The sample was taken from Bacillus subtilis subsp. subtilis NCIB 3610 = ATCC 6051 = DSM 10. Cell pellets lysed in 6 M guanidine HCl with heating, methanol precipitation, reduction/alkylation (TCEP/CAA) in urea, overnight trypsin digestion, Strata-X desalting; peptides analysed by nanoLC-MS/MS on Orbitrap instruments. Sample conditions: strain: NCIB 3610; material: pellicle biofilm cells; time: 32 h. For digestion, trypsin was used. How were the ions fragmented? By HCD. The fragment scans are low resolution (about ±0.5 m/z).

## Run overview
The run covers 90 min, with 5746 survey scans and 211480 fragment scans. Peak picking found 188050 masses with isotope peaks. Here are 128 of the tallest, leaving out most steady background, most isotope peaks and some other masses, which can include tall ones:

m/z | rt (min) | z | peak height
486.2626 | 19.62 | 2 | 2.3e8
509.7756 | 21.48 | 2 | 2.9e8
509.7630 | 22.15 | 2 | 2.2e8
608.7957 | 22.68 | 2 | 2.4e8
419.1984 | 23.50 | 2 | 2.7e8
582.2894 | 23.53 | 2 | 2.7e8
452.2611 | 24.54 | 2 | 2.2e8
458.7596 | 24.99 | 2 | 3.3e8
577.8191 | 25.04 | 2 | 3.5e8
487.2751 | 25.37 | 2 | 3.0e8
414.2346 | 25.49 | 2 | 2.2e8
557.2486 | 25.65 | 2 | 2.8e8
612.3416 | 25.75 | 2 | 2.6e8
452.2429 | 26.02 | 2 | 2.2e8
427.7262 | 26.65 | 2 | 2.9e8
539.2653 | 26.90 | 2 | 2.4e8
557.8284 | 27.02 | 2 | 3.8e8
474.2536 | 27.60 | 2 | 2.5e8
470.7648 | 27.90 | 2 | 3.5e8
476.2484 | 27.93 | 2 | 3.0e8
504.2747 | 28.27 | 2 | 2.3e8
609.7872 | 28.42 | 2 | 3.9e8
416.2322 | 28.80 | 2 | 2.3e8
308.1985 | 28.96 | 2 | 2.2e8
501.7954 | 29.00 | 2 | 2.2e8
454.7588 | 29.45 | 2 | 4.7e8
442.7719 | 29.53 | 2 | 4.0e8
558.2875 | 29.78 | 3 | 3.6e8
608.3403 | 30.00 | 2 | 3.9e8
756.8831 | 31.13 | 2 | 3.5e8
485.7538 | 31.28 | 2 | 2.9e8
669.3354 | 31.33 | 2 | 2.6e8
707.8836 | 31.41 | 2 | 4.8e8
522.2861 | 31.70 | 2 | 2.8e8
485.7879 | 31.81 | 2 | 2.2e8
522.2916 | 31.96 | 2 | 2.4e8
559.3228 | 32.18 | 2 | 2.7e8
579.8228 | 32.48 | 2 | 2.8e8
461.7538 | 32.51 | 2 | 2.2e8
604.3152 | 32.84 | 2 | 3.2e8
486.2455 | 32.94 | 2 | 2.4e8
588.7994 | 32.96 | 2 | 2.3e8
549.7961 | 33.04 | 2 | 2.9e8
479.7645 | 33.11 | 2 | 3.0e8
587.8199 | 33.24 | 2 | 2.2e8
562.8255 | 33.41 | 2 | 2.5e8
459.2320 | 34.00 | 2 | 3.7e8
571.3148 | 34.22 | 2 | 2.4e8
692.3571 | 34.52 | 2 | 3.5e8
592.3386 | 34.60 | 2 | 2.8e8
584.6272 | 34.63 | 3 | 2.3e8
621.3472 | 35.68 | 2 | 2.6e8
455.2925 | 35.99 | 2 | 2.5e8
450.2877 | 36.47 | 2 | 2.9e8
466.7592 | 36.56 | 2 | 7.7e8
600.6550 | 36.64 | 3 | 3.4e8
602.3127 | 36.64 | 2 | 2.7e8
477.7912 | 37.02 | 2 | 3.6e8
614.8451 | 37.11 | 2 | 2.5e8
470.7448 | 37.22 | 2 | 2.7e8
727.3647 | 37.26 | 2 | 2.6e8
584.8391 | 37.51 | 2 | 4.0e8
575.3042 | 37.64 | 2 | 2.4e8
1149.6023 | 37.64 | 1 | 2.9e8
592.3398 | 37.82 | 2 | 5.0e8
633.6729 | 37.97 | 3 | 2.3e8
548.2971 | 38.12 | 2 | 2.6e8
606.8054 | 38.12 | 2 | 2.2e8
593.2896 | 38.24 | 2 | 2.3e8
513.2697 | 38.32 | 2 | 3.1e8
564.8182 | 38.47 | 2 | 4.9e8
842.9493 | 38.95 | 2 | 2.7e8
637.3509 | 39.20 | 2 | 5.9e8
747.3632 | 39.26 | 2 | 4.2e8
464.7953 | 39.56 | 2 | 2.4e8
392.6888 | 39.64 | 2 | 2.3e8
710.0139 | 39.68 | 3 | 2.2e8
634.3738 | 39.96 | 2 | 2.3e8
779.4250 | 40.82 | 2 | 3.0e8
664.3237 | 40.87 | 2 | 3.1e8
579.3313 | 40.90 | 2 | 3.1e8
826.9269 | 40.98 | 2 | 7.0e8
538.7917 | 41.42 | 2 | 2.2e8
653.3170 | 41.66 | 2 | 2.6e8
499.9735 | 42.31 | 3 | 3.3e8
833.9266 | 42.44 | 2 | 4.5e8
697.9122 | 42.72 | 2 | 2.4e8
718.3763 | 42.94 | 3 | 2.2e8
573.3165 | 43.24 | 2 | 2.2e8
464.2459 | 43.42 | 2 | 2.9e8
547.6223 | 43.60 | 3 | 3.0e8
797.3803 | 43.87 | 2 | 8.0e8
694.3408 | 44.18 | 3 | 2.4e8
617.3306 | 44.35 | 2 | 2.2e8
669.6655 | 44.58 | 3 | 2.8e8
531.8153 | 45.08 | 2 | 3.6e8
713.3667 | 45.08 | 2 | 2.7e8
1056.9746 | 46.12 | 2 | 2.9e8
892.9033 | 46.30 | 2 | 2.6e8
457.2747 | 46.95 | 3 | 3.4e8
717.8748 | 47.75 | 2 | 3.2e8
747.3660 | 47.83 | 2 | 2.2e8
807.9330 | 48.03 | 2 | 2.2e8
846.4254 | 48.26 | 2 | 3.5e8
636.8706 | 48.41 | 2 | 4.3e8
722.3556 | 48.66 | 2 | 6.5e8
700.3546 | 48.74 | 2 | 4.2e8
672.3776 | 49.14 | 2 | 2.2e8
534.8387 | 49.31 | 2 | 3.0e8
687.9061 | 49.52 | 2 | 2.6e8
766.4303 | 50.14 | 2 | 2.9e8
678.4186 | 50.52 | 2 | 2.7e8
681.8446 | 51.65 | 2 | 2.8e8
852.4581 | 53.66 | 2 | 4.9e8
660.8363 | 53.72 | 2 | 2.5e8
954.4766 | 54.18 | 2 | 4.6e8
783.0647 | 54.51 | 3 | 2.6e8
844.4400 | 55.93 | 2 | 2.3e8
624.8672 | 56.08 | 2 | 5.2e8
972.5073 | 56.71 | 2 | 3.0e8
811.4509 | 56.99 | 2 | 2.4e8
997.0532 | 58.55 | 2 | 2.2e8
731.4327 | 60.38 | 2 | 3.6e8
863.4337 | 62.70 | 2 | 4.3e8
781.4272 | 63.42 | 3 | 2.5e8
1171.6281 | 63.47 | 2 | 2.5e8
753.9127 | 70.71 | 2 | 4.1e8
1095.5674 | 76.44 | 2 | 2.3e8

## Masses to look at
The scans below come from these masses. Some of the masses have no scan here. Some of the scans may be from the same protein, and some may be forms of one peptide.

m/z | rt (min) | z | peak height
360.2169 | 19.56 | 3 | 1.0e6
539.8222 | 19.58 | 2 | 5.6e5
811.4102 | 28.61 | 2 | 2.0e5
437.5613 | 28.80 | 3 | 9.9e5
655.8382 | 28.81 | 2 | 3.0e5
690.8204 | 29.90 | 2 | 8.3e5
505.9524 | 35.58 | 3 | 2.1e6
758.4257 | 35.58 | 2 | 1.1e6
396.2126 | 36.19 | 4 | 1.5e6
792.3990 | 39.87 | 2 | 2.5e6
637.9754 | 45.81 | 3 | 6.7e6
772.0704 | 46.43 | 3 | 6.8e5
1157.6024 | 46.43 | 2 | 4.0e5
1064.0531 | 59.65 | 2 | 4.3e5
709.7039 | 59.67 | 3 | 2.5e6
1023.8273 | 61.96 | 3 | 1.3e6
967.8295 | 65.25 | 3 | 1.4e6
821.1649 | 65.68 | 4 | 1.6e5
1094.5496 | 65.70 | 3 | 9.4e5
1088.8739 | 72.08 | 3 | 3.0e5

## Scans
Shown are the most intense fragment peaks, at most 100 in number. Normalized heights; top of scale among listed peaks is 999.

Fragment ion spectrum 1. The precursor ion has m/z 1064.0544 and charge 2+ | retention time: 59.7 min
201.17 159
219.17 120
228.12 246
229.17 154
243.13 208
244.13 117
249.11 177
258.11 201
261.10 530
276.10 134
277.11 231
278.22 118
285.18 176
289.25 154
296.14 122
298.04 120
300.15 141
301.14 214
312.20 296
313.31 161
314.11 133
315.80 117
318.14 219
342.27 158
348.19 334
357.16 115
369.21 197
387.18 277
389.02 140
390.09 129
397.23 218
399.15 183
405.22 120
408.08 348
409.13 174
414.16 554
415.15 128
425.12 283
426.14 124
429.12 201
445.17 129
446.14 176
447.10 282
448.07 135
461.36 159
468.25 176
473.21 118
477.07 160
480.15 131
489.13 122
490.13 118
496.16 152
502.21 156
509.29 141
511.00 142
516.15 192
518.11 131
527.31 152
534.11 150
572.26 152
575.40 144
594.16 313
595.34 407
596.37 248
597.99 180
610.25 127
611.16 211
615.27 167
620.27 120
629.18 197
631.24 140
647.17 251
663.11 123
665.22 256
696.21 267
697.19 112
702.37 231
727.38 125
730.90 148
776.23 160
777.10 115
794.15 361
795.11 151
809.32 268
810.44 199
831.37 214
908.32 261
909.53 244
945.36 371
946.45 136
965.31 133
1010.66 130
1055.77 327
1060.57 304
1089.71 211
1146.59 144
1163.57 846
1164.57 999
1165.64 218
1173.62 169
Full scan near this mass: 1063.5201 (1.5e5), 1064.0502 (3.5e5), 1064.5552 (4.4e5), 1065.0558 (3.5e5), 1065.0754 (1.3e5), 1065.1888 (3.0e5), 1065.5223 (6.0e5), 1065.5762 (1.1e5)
Ranking:
  GEMEFAEIGPGTVLTGLIHR (0.99)
Protein: Polyketide biosynthesis protein PksE (pksE, O34787)
Peaks accounted for:
y2+: 312.20
b3+: 318.14
y3-NH3+: 408.08
y3+: 425.12
b4-H2O+: 429.12
b4+: 447.10
b5+: 594.16
y5+: 595.34
b6-H2O+: 647.17
b6+: 665.22
y6+: 696.21
y6+ isotope: 697.19
b7-H2O+: 776.23
b7+: 794.15
b7+ isotope: 795.11
y7+: 809.32
y8+: 908.32
precursor-NH3++: 1055.77
y11+: 1163.57

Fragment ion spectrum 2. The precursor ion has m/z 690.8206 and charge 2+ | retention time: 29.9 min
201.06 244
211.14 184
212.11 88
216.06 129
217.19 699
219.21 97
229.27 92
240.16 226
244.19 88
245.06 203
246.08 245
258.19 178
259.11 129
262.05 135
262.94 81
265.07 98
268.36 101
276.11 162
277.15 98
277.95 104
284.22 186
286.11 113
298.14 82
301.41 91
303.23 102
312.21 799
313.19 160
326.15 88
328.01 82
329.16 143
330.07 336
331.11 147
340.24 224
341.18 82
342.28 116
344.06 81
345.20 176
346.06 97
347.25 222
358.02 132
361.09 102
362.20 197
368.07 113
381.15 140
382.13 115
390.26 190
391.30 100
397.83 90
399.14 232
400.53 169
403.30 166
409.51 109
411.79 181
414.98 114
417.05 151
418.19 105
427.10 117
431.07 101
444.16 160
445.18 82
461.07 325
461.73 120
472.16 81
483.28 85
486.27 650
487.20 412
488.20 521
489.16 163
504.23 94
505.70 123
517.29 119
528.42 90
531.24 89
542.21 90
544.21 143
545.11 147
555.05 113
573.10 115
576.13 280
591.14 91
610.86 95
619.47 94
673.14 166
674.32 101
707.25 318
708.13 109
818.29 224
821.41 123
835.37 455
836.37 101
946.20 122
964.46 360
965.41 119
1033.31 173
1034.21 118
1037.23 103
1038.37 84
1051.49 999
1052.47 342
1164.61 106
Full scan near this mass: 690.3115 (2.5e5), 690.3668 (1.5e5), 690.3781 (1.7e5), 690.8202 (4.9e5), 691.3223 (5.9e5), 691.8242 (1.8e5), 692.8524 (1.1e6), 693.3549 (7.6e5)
Ranking:
  DTLSEQMDNTVK (0.99)
Protein: Polyketide biosynthesis protein PksE (pksE, O34787)
Peaks accounted for:
b2+: 217.19
y2+: 246.08
b3-H2O+: 312.21
b3+: 330.07
y3+: 347.25
b4-H2O+: 399.14
b4+: 417.05
y4+: 461.07
y5+: 576.13
y6+: 707.25
y6+ isotope: 708.13
y7+: 835.37
y7+ isotope: 836.37
y8+: 964.46
y8+ isotope: 965.41
y9+: 1051.49
y9+ isotope: 1052.47
y10+: 1164.61

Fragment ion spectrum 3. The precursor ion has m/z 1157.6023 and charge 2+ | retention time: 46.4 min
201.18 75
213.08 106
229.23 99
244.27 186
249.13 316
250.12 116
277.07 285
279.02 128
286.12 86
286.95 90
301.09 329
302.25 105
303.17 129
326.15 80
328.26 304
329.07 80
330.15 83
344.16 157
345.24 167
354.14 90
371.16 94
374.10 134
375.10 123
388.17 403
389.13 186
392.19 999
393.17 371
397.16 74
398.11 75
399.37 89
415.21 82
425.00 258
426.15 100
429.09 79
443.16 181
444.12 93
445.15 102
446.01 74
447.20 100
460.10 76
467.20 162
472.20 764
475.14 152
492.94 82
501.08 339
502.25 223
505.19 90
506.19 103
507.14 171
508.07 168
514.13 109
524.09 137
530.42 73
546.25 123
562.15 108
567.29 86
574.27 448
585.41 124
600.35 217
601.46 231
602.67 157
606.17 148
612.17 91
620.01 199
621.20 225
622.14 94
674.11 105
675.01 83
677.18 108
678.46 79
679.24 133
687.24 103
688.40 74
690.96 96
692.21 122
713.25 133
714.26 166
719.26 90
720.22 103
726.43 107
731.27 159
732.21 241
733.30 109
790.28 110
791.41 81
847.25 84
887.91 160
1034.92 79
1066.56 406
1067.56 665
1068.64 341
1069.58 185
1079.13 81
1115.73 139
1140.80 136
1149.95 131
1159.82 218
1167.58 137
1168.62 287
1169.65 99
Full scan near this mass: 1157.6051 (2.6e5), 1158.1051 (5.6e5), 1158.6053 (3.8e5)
Ranking:
  LYDIDVANENTPQQIVISGPK (0.99)
Protein: Polyketide biosynthesis protein PksE (pksE, O34787)
Peaks accounted for:
a2+: 249.13
b2+: 277.07
y3+: 301.09
y4-NH3+: 371.16
b3-H2O+: 374.10
y4+: 388.17
b3+: 392.19
b3+ isotope: 393.17
y5+: 501.08
b4+: 505.19
y6+: 600.35
y7+: 713.25
b6+: 719.26
b7+: 790.28
y10+: 1066.56
y11+: 1167.58

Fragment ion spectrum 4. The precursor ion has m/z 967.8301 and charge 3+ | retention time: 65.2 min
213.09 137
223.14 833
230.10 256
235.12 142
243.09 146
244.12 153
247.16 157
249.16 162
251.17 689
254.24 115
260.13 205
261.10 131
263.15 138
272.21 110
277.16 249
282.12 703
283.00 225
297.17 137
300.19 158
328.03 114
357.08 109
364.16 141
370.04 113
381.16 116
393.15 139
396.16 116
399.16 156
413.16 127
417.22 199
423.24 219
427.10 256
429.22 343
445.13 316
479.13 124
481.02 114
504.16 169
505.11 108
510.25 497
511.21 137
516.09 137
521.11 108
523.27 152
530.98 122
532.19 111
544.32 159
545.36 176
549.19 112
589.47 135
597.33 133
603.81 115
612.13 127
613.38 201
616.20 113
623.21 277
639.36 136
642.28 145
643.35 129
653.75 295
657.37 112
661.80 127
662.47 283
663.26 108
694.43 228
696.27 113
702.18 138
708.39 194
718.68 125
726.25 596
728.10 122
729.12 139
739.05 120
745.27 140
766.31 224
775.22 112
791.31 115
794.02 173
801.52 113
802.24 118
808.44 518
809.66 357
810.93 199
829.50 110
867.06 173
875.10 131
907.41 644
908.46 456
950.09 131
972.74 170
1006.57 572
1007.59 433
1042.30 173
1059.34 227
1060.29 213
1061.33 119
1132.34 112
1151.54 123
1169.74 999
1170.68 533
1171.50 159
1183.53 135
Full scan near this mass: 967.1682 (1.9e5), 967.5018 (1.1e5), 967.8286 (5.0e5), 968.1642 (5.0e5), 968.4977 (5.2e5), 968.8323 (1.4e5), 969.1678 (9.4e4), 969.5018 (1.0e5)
Ranking:
  SYLDVNHTEYTQPALYVVNALSYLK (0.99)
Protein: Polyketide biosynthesis protein PksE (pksE, O34787)
Peaks accounted for:
a2+: 223.14
b2+: 251.17
y2+: 260.13
b3+: 364.16
y3+: 423.24
b4+: 479.13
y4+: 510.25
y4+ isotope: 511.21
y5+: 623.21
b11++: 662.47
y6+: 694.43
b12++ or y13++: 726.25
y7+: 808.44
b7+: 829.50
b15++: 867.06
y8+: 907.41
y8+ isotope: 908.46
y9+: 1006.57
y9+ isotope: 1007.59
b9+: 1059.34
y10+: 1169.74
y10+ isotope: 1170.68

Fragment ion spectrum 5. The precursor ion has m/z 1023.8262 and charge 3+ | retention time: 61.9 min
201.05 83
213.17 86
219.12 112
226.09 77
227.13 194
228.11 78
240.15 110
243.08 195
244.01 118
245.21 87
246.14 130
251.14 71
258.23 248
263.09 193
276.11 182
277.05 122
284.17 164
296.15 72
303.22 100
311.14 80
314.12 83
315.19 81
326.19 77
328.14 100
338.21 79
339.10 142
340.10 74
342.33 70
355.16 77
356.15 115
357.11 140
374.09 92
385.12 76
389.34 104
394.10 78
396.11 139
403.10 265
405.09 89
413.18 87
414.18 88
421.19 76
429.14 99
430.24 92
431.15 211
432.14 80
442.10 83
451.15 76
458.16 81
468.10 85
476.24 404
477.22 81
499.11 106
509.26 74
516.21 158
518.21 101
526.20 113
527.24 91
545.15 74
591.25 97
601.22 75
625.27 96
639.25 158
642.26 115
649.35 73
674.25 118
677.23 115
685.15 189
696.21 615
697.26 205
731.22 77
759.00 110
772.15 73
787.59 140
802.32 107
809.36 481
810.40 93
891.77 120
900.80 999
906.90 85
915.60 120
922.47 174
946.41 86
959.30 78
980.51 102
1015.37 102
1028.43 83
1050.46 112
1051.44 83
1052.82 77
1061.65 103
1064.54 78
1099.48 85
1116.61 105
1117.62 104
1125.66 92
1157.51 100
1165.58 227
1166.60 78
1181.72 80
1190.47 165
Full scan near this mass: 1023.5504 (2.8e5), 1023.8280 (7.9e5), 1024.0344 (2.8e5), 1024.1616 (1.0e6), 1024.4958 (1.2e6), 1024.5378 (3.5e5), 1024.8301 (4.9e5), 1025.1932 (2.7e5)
Ranking:
  GMGQGLFEQYQHLTDQADQILGYSIEK (0.99)
Protein: Polyketide biosynthesis protein PksE (pksE, O34787)
Peaks accounted for:
b3+: 246.14
y2+: 276.11
b4-NH3+: 357.11
b4+: 374.09
y3+: 389.34
a5+: 403.10
b5+: 431.15
b5+ isotope: 432.14
y4+: 476.24
y4+ isotope: 477.22
a6+: 516.21
b6-H2O+: 526.20
y5+: 639.25
b7-NH3+: 674.25
y6+: 696.21
y6+ isotope: 697.26
b8-H2O+: 802.32
y7+: 809.36
y7+ isotope: 810.40
y8+: 922.47
y9+: 1050.46
y9+ isotope: 1051.44
y18++: 1061.65
y19++: 1125.66
y10+: 1165.58
y10+ isotope: 1166.60

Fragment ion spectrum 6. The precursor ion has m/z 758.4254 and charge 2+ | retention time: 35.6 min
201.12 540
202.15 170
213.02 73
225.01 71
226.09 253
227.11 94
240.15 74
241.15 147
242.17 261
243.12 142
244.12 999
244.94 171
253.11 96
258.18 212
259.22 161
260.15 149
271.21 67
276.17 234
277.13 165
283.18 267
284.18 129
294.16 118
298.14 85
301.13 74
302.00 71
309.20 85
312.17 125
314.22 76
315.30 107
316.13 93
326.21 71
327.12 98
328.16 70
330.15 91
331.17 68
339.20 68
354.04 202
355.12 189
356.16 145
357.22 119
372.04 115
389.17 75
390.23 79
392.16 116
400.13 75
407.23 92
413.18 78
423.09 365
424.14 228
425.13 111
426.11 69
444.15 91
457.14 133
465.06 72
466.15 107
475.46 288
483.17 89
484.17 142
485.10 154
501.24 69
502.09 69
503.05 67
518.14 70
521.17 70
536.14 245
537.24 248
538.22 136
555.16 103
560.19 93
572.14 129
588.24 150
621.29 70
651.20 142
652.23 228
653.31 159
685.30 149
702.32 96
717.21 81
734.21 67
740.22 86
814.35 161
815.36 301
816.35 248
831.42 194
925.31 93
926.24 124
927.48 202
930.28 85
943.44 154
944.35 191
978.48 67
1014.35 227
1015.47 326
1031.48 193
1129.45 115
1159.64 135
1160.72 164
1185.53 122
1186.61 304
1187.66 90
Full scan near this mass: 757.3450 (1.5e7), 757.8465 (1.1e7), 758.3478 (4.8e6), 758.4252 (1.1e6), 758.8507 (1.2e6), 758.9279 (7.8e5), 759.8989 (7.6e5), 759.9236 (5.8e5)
Ranking:
  IKNEAEPLTYIPK (0.99)
Protein: Polyketide biosynthesis protein PksE (pksE, O34787)
Peaks accounted for:
b2-NH3+: 225.01
y2-H2O+: 226.09
b2+: 242.17
y2+: 244.12
a4+: 457.14
b4+: 485.10
y5+: 621.29
b6+: 685.30
y6+: 734.21
y7+: 831.42
b9-H2O+: 978.48
y9+: 1031.48
b10+: 1159.64
y10+: 1160.72

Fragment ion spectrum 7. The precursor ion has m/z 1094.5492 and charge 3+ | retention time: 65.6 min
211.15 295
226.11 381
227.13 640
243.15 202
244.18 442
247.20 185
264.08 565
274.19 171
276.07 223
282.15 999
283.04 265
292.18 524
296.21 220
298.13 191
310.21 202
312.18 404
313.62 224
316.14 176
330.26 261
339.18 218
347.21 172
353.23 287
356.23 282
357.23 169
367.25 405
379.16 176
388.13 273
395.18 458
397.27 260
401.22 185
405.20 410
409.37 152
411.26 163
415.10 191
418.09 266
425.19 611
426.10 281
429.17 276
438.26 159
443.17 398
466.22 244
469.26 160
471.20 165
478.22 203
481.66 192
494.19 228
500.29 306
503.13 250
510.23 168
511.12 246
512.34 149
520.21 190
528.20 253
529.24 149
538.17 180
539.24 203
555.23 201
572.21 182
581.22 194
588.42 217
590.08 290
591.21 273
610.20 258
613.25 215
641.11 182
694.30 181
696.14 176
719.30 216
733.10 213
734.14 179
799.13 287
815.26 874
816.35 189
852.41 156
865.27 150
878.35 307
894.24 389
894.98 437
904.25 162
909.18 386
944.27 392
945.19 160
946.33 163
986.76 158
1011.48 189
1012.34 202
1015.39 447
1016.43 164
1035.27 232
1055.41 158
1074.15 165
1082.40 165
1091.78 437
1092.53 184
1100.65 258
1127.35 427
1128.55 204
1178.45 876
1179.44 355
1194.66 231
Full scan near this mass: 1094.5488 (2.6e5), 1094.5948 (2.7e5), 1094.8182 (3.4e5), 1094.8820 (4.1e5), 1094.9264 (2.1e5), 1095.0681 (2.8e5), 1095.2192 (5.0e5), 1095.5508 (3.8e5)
Ranking:
  QYIDSFQFAPLAIPVISNVYAEPYHQDR (0.99)
Protein: Polyketide biosynthesis protein PksE (pksE, O34787)
Peaks accounted for:
a2+: 264.08
b2+: 292.18
b3-NH3+: 388.13
b3+: 405.20
y3+: 418.09
b4-NH3+: 503.13
b4+: 520.21
y4+: 555.23
y6+: 815.26
y6+ isotope: 816.35
b7-NH3+: 865.27
y15++: 894.24
y7+: 944.27
y7+ isotope: 945.19
y17++: 986.76
b8-H2O+: 1011.48
b8-NH3+: 1012.34
y8+: 1015.39
y8+ isotope: 1016.43
y19++: 1091.78
y20++: 1127.35
y9+: 1178.45
y9+ isotope: 1179.44

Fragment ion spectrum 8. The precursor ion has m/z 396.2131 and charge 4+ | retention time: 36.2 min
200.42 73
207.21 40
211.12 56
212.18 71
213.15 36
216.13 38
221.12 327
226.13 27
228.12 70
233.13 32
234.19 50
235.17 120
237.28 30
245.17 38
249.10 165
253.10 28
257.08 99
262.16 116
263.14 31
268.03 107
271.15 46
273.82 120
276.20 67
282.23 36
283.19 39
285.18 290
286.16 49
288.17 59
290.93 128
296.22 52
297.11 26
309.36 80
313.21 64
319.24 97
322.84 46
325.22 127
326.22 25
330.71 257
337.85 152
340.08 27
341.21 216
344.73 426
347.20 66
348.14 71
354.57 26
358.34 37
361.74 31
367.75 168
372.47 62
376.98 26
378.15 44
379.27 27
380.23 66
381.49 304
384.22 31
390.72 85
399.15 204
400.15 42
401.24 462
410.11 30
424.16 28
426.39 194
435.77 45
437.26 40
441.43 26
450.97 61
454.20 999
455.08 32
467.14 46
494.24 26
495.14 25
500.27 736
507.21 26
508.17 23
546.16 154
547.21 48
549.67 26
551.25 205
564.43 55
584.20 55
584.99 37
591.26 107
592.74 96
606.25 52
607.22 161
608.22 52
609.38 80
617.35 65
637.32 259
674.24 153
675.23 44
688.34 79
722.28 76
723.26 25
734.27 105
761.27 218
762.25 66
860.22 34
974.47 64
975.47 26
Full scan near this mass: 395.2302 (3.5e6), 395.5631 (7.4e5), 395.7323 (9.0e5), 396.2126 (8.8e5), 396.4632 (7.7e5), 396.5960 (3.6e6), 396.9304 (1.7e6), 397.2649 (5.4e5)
Ranking:
  LFHPLNVSGAFHSR (0.99)
Protein: Polyketide biosynthesis protein PksE (pksE, O34787)
Peaks accounted for:
a2+: 233.13
y2+: 262.16
y4++: 273.82
y5++: 309.36
y6++: 337.85
y7++: 381.49
y3+: 399.15
y3+ isotope: 400.15
y4+: 546.16
y4+ isotope: 547.21
y11++ or b11++: 592.74
y6+: 674.24
y6+ isotope: 675.23
b6+: 722.28
b6+ isotope: 723.26
y7+: 761.27
y7+ isotope: 762.25
y9+: 974.47
y9+ isotope: 975.47

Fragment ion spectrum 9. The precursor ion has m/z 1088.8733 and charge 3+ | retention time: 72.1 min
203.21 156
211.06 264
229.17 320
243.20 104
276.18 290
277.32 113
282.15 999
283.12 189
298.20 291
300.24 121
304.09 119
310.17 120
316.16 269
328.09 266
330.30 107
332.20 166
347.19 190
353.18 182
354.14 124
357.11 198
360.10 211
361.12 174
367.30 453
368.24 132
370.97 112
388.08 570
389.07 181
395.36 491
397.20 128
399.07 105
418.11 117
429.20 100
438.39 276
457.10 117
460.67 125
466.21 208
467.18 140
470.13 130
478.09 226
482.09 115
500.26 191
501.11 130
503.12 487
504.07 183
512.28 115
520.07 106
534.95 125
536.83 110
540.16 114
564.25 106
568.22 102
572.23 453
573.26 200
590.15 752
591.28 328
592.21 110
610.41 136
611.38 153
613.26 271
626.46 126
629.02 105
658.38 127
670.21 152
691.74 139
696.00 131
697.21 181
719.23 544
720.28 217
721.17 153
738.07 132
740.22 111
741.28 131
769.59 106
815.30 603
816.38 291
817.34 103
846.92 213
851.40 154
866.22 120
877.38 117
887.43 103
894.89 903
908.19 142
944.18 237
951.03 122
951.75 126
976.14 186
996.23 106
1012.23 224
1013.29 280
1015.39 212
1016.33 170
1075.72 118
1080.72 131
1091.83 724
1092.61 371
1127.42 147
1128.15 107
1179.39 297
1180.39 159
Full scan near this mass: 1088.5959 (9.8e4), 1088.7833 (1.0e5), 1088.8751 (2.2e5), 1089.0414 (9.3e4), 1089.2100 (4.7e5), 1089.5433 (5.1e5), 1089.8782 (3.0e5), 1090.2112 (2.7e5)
Compared with scan 7, the neutral mass is about 17.03 Da lighter. The peaks in common include scan 7's y3+, y6+, y8+ and y19++. Moved by the same mass: that scan's b3+ to 388.08, b4+ to 503.12.
Ranking:
  (pyro)-QYIDSFQFAPLAIPVISNVYAEPYHQDR (0.99)
Protein: Polyketide biosynthesis protein PksE (pksE, O34787)
Peaks accounted for:
b3+: 388.08
b3+ isotope: 389.07
y3+: 418.11
b4+: 503.12
b4+ isotope: 504.07
b5-H2O+: 572.23
b5-H2O+ isotope: 573.26
b5+: 590.15
b5+ isotope: 591.28
b6-H2O+: 719.23
b6-H2O+ isotope: 720.28
y6+: 815.30
y6+ isotope: 816.38
y15++: 894.89
y16++: 951.03
y8+: 1015.39
y8+ isotope: 1016.33
y19++: 1091.83

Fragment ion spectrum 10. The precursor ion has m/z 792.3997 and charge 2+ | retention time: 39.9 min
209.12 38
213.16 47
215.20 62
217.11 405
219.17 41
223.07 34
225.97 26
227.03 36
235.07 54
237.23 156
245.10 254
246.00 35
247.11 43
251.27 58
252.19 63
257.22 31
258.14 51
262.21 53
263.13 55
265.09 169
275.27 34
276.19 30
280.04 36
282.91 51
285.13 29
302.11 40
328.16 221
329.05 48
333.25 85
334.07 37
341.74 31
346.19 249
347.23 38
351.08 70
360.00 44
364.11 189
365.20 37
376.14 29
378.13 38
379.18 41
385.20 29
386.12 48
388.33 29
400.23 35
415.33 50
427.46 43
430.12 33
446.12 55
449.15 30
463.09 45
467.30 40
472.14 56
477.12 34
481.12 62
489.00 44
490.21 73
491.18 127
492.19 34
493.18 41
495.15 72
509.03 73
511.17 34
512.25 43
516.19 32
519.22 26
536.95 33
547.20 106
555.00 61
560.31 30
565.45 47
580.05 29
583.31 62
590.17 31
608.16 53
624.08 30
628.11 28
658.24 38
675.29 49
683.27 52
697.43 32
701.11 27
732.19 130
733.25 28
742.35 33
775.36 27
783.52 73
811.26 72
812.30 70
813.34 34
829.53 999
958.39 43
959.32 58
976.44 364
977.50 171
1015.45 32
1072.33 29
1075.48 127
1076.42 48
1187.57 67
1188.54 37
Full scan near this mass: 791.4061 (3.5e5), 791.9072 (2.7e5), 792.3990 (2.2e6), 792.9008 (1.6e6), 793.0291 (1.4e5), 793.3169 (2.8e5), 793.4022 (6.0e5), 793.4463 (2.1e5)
Ranking:
  MITYVFPGQGSQQK (0.99)
Protein: Polyketide biosynthesis protein PksE (pksE, O34787)
Peaks accounted for:
a2+: 217.11
b2-H2O+: 227.03
b2+: 245.10
y2-NH3+: 258.14
y2+: 275.27
b3-H2O+: 328.16
b3+: 346.19
y3-H2O+: 385.20
y3-NH3+: 386.12
y4+: 490.21
b4-H2O+: 491.18
b4-H2O+ isotope: 492.19
y5+: 547.20
b5-H2O+: 590.17
y6-NH3+: 658.24
y6+: 675.29
y7+: 732.19
y7+ isotope: 733.25
y8+: 829.53
y9-H2O+: 958.39
y9+: 976.44
y9+ isotope: 977.50
y10+: 1075.48

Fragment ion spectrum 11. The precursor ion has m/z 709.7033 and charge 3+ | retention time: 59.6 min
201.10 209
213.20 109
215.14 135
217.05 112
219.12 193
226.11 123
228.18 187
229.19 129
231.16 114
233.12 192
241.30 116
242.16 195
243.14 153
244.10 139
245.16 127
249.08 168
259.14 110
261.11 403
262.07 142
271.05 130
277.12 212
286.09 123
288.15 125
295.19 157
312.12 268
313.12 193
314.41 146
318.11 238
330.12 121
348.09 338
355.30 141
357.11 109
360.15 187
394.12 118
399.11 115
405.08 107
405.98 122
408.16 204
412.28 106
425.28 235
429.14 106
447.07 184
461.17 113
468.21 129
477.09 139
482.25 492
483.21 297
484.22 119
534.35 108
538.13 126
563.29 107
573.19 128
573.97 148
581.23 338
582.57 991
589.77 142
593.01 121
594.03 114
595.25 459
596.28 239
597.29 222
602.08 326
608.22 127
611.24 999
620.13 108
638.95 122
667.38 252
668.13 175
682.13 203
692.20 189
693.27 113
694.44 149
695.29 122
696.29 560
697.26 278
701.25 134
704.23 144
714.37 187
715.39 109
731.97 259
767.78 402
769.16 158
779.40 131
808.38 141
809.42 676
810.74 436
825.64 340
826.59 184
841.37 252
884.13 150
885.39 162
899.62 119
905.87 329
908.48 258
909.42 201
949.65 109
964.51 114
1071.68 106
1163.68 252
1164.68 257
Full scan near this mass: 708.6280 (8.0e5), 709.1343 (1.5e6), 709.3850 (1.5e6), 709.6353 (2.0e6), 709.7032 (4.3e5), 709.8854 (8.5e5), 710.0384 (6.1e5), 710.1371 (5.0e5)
The same neutral mass as scan 1, in a different charge state and at about the same time. Recurring here: scan 1's b4+, y2+, y3+, y5+, y6+, y7+, y8+ and y11+.
Ranking:
  GEMEFAEIGPGTVLTGLIHR (0.99)
Protein: Polyketide biosynthesis protein PksE (pksE, O34787)
Peaks accounted for:
y2+: 312.12
b3+: 318.11
y3+: 425.28
b4+: 447.07
y11++: 582.57
y5+: 595.25
y5+ isotope: 596.28
y12++: 611.24
y13++: 667.38
y6+: 696.29
y6+ isotope: 697.26
y14++: 731.97
y15++: 767.78
y7+: 809.42
y17++: 905.87
y8+: 908.48
y11+: 1163.68

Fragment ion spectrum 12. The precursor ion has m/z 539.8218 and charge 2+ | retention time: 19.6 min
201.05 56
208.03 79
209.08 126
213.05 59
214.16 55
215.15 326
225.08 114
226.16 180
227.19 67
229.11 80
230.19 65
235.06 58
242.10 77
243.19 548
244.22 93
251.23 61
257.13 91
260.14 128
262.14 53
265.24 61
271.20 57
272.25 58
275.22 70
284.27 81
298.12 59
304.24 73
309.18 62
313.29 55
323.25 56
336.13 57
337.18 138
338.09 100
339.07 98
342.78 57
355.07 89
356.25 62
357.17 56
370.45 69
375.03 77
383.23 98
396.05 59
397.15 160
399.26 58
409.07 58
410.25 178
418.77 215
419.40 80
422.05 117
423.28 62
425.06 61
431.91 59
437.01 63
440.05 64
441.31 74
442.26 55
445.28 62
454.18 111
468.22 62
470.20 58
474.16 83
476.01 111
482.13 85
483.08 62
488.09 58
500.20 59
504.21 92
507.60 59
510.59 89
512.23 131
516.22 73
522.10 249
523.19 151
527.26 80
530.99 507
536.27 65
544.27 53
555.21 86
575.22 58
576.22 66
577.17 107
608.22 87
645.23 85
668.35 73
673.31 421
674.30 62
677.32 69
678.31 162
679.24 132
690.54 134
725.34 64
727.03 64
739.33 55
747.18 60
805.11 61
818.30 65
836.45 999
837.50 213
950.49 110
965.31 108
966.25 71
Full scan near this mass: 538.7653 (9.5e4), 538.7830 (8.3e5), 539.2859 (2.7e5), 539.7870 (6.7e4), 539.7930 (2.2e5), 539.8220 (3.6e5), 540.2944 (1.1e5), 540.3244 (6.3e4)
Ranking:
  KNPAISAHLK (0.99)
Protein: Polyketide biosynthesis protein PksE (pksE, O34787)
Peaks accounted for:
a2+: 215.15
b2-H2O+: 225.08
b2-NH3+: 226.16
y2-H2O+: 242.10
b2+: 243.19
y2+: 260.14
a4+: 383.23
y3+: 397.15
y8++: 418.77
y4+: 468.22
y9++: 476.01
precursor-H2O++: 530.99
y5+: 555.21
y6+: 668.35
y7+: 739.33
y8+: 836.45
y8+ isotope: 837.50
y9+: 950.49

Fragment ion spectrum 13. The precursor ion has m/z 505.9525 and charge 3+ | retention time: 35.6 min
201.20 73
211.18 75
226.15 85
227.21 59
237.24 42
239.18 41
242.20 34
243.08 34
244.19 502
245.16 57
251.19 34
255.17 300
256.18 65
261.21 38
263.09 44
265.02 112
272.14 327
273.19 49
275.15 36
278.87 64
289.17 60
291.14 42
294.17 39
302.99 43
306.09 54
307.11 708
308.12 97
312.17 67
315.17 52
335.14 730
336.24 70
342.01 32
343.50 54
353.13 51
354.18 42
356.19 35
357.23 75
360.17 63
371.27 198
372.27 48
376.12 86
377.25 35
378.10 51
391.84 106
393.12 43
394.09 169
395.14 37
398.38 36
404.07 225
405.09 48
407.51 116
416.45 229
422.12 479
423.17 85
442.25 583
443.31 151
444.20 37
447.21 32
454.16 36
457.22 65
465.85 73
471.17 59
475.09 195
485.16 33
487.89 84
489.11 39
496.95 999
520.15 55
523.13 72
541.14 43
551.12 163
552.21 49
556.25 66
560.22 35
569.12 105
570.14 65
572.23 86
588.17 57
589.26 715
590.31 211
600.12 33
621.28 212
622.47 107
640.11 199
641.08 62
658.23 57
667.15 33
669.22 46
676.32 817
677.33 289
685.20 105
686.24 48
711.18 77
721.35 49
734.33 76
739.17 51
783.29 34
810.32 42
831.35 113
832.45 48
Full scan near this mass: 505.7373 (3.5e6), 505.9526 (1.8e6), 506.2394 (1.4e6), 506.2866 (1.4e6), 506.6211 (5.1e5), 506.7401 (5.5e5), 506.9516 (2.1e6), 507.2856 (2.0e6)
The same neutral mass as scan 6, in a different charge state and at about the same time. Shared peaks include that scan's b2+, b4+, b6+, y2+, y5+, y6+ and y7+.
Ranking:
  IKNEAEPLTYIPK (0.99)
Protein: Polyketide biosynthesis protein PksE (pksE, O34787)
Peaks accounted for:
y2-H2O+: 226.15
b2+: 242.20
y2+: 244.19
b3+: 356.19
y3+: 357.23
b7++: 391.84
y7++: 416.45
b4+: 485.16
b5+: 556.25
y5+: 621.28
y5+ isotope: 622.47
b12-H2O++: 676.32
b6+: 685.20
b6+ isotope: 686.24
y6+: 734.33
y7+: 831.35
y7+ isotope: 832.45

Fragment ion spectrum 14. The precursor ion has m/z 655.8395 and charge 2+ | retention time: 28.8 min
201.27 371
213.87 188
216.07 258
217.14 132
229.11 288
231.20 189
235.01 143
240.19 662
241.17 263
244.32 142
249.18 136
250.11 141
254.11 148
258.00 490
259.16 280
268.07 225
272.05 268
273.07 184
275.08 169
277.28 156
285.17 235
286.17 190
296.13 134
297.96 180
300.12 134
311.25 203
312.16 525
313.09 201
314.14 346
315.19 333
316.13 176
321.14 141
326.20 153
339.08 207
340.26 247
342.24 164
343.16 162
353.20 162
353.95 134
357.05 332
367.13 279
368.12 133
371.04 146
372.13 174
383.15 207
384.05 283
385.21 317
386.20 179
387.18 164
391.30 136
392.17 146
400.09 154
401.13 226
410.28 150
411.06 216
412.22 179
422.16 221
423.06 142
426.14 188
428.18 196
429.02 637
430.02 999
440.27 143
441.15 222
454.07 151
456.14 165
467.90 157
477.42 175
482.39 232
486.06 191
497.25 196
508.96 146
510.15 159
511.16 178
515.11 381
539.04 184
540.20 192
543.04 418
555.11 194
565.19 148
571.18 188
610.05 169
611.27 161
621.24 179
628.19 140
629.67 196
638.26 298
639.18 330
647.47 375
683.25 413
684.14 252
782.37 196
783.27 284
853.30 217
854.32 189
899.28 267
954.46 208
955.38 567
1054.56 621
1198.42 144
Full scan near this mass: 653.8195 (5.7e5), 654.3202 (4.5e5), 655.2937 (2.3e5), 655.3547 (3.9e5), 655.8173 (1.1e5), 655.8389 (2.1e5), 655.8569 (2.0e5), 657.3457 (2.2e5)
Ranking:
  EQVTAVLEEHR (0.99)
Protein: Polyketide biosynthesis protein PksE (pksE, O34787)
Peaks accounted for:
b2+: 258.00
y2+: 312.16
b3-H2O+: 339.08
y5++: 342.24
b3+: 357.05
b4-H2O+: 440.27
y3+ or b4-NH3+: 441.15
b5-H2O+: 511.16
b6+: 628.19
y5+: 683.25
y6+: 782.37
y7+ or b8-NH3+: 853.30
y8+: 954.46

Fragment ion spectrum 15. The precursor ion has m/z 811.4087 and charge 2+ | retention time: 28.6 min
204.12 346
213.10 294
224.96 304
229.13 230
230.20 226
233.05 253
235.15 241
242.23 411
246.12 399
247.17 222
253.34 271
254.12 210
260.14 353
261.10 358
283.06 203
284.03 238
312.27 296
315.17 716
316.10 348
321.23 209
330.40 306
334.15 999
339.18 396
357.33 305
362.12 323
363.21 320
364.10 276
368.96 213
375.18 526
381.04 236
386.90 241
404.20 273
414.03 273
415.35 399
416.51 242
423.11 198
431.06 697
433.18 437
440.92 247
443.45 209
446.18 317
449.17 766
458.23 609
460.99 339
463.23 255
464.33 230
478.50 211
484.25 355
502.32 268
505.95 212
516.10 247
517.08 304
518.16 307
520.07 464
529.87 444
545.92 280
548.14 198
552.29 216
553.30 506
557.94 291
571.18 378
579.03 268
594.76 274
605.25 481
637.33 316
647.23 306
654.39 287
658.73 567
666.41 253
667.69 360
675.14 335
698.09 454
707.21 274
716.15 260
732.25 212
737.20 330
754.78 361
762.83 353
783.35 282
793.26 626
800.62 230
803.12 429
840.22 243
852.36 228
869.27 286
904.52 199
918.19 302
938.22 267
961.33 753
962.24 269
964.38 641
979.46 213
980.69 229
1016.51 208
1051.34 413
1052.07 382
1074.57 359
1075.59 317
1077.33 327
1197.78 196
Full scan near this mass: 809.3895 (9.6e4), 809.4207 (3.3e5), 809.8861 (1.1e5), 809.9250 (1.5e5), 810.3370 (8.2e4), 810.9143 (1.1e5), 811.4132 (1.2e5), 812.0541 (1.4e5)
Compared with scan 2, the neutral mass is about 241.18 Da heavier. The peaks in common include scan 2's y2+, y4+, y6+, y8+ and y9+. Moved by the same mass: that scan's b2+ to 458.23 (b4+ here), b3+ to 571.18 (b5+ here).
Ranking:
  LKDTLSEQMDNTVK (0.99)
Protein: Polyketide biosynthesis protein PksE (pksE, O34787)
Peaks accounted for:
y2-NH3+: 229.13
b2+: 242.23
y2+: 246.12
b3-H2O+: 339.18
b3+: 357.33
b4+: 458.23
y4+: 460.99
b5-H2O+: 553.30
b5+: 571.18
y6+: 707.21
y13++: 754.78
y8+: 964.38
y9+: 1051.34

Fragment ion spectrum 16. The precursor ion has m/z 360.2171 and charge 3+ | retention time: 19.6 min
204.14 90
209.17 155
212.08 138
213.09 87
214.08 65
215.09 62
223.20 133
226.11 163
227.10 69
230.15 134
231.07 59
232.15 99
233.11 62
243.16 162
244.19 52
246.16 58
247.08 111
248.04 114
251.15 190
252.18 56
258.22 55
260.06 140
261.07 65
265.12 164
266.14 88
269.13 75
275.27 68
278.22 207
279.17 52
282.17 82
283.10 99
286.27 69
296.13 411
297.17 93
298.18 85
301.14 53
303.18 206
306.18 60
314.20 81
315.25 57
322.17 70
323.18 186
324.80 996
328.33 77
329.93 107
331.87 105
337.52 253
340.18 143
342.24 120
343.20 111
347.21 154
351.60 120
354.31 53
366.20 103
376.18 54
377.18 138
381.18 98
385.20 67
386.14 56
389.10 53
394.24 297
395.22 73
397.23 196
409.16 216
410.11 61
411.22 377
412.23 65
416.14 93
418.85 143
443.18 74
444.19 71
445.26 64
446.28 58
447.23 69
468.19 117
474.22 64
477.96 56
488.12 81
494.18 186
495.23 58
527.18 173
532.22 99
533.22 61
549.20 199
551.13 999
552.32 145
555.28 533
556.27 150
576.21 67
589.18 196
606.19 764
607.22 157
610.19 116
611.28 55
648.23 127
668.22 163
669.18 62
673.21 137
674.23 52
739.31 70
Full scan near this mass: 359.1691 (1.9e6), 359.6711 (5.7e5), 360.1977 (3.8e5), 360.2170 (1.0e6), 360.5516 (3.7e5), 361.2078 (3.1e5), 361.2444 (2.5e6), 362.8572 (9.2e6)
Same neutral mass as scan 12, at another charge and at about the same time. Shared peaks include scan 12's b2+, y3+, y4+, y5+ and y8++.
Ranking:
  KNPAISAHLK (0.99)
Protein: Polyketide biosynthesis protein PksE (pksE, O34787)
Peaks accounted for:
b2-NH3+: 226.11
b2+: 243.16
y5++: 278.22
b3-H2O+: 322.17
b3-NH3+: 323.18
b3+: 340.18
b4-NH3+: 394.24
b4-NH3+ isotope: 395.22
y3+: 397.23
b4+: 411.22
b4+ isotope: 412.23
y8++: 418.85
y4+: 468.19
y5+: 555.28
y5+ isotope: 556.27

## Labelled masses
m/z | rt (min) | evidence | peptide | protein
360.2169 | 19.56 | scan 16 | KNPAISAHLK | pksE
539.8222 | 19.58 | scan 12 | KNPAISAHLK | pksE
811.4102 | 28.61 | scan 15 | LKDTLSEQMDNTVK | pksE
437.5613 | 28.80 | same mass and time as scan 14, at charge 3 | EQVTAVLEEHR | pksE
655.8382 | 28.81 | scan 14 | EQVTAVLEEHR | pksE
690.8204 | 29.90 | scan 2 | DTLSEQMDNTVK | pksE
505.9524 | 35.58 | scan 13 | IKNEAEPLTYIPK | pksE
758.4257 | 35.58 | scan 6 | IKNEAEPLTYIPK | pksE
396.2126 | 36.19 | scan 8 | LFHPLNVSGAFHSR | pksE
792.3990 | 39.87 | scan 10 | MITYVFPGQGSQQK | pksE
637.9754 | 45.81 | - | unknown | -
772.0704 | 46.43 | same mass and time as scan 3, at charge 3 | LYDIDVANENTPQQIVISGPK | pksE
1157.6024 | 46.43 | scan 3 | LYDIDVANENTPQQIVISGPK | pksE
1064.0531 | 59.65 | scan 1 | GEMEFAEIGPGTVLTGLIHR | pksE
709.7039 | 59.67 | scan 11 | GEMEFAEIGPGTVLTGLIHR | pksE
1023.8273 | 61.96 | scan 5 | GMGQGLFEQYQHLTDQADQILGYSIEK | pksE
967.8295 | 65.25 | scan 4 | SYLDVNHTEYTQPALYVVNALSYLK | pksE
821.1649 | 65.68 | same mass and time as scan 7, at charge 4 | QYIDSFQFAPLAIPVISNVYAEPYHQDR | pksE
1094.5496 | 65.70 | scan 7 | QYIDSFQFAPLAIPVISNVYAEPYHQDR | pksE
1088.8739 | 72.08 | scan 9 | (pyro)-QYIDSFQFAPLAIPVISNVYAEPYHQDR | pksE

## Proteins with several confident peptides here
- Scans 1, 2, 3, 4, 5, 6, 7, 8, 9, 10, 11, 12, 13, 14, 15 and 16: 12 peptides of Polyketide biosynthesis protein PksE (pksE, O34787). These scans cover residues 1-41, 47-71, 133-164, 182-195, 206-247 and 259-301 of its 767 residues.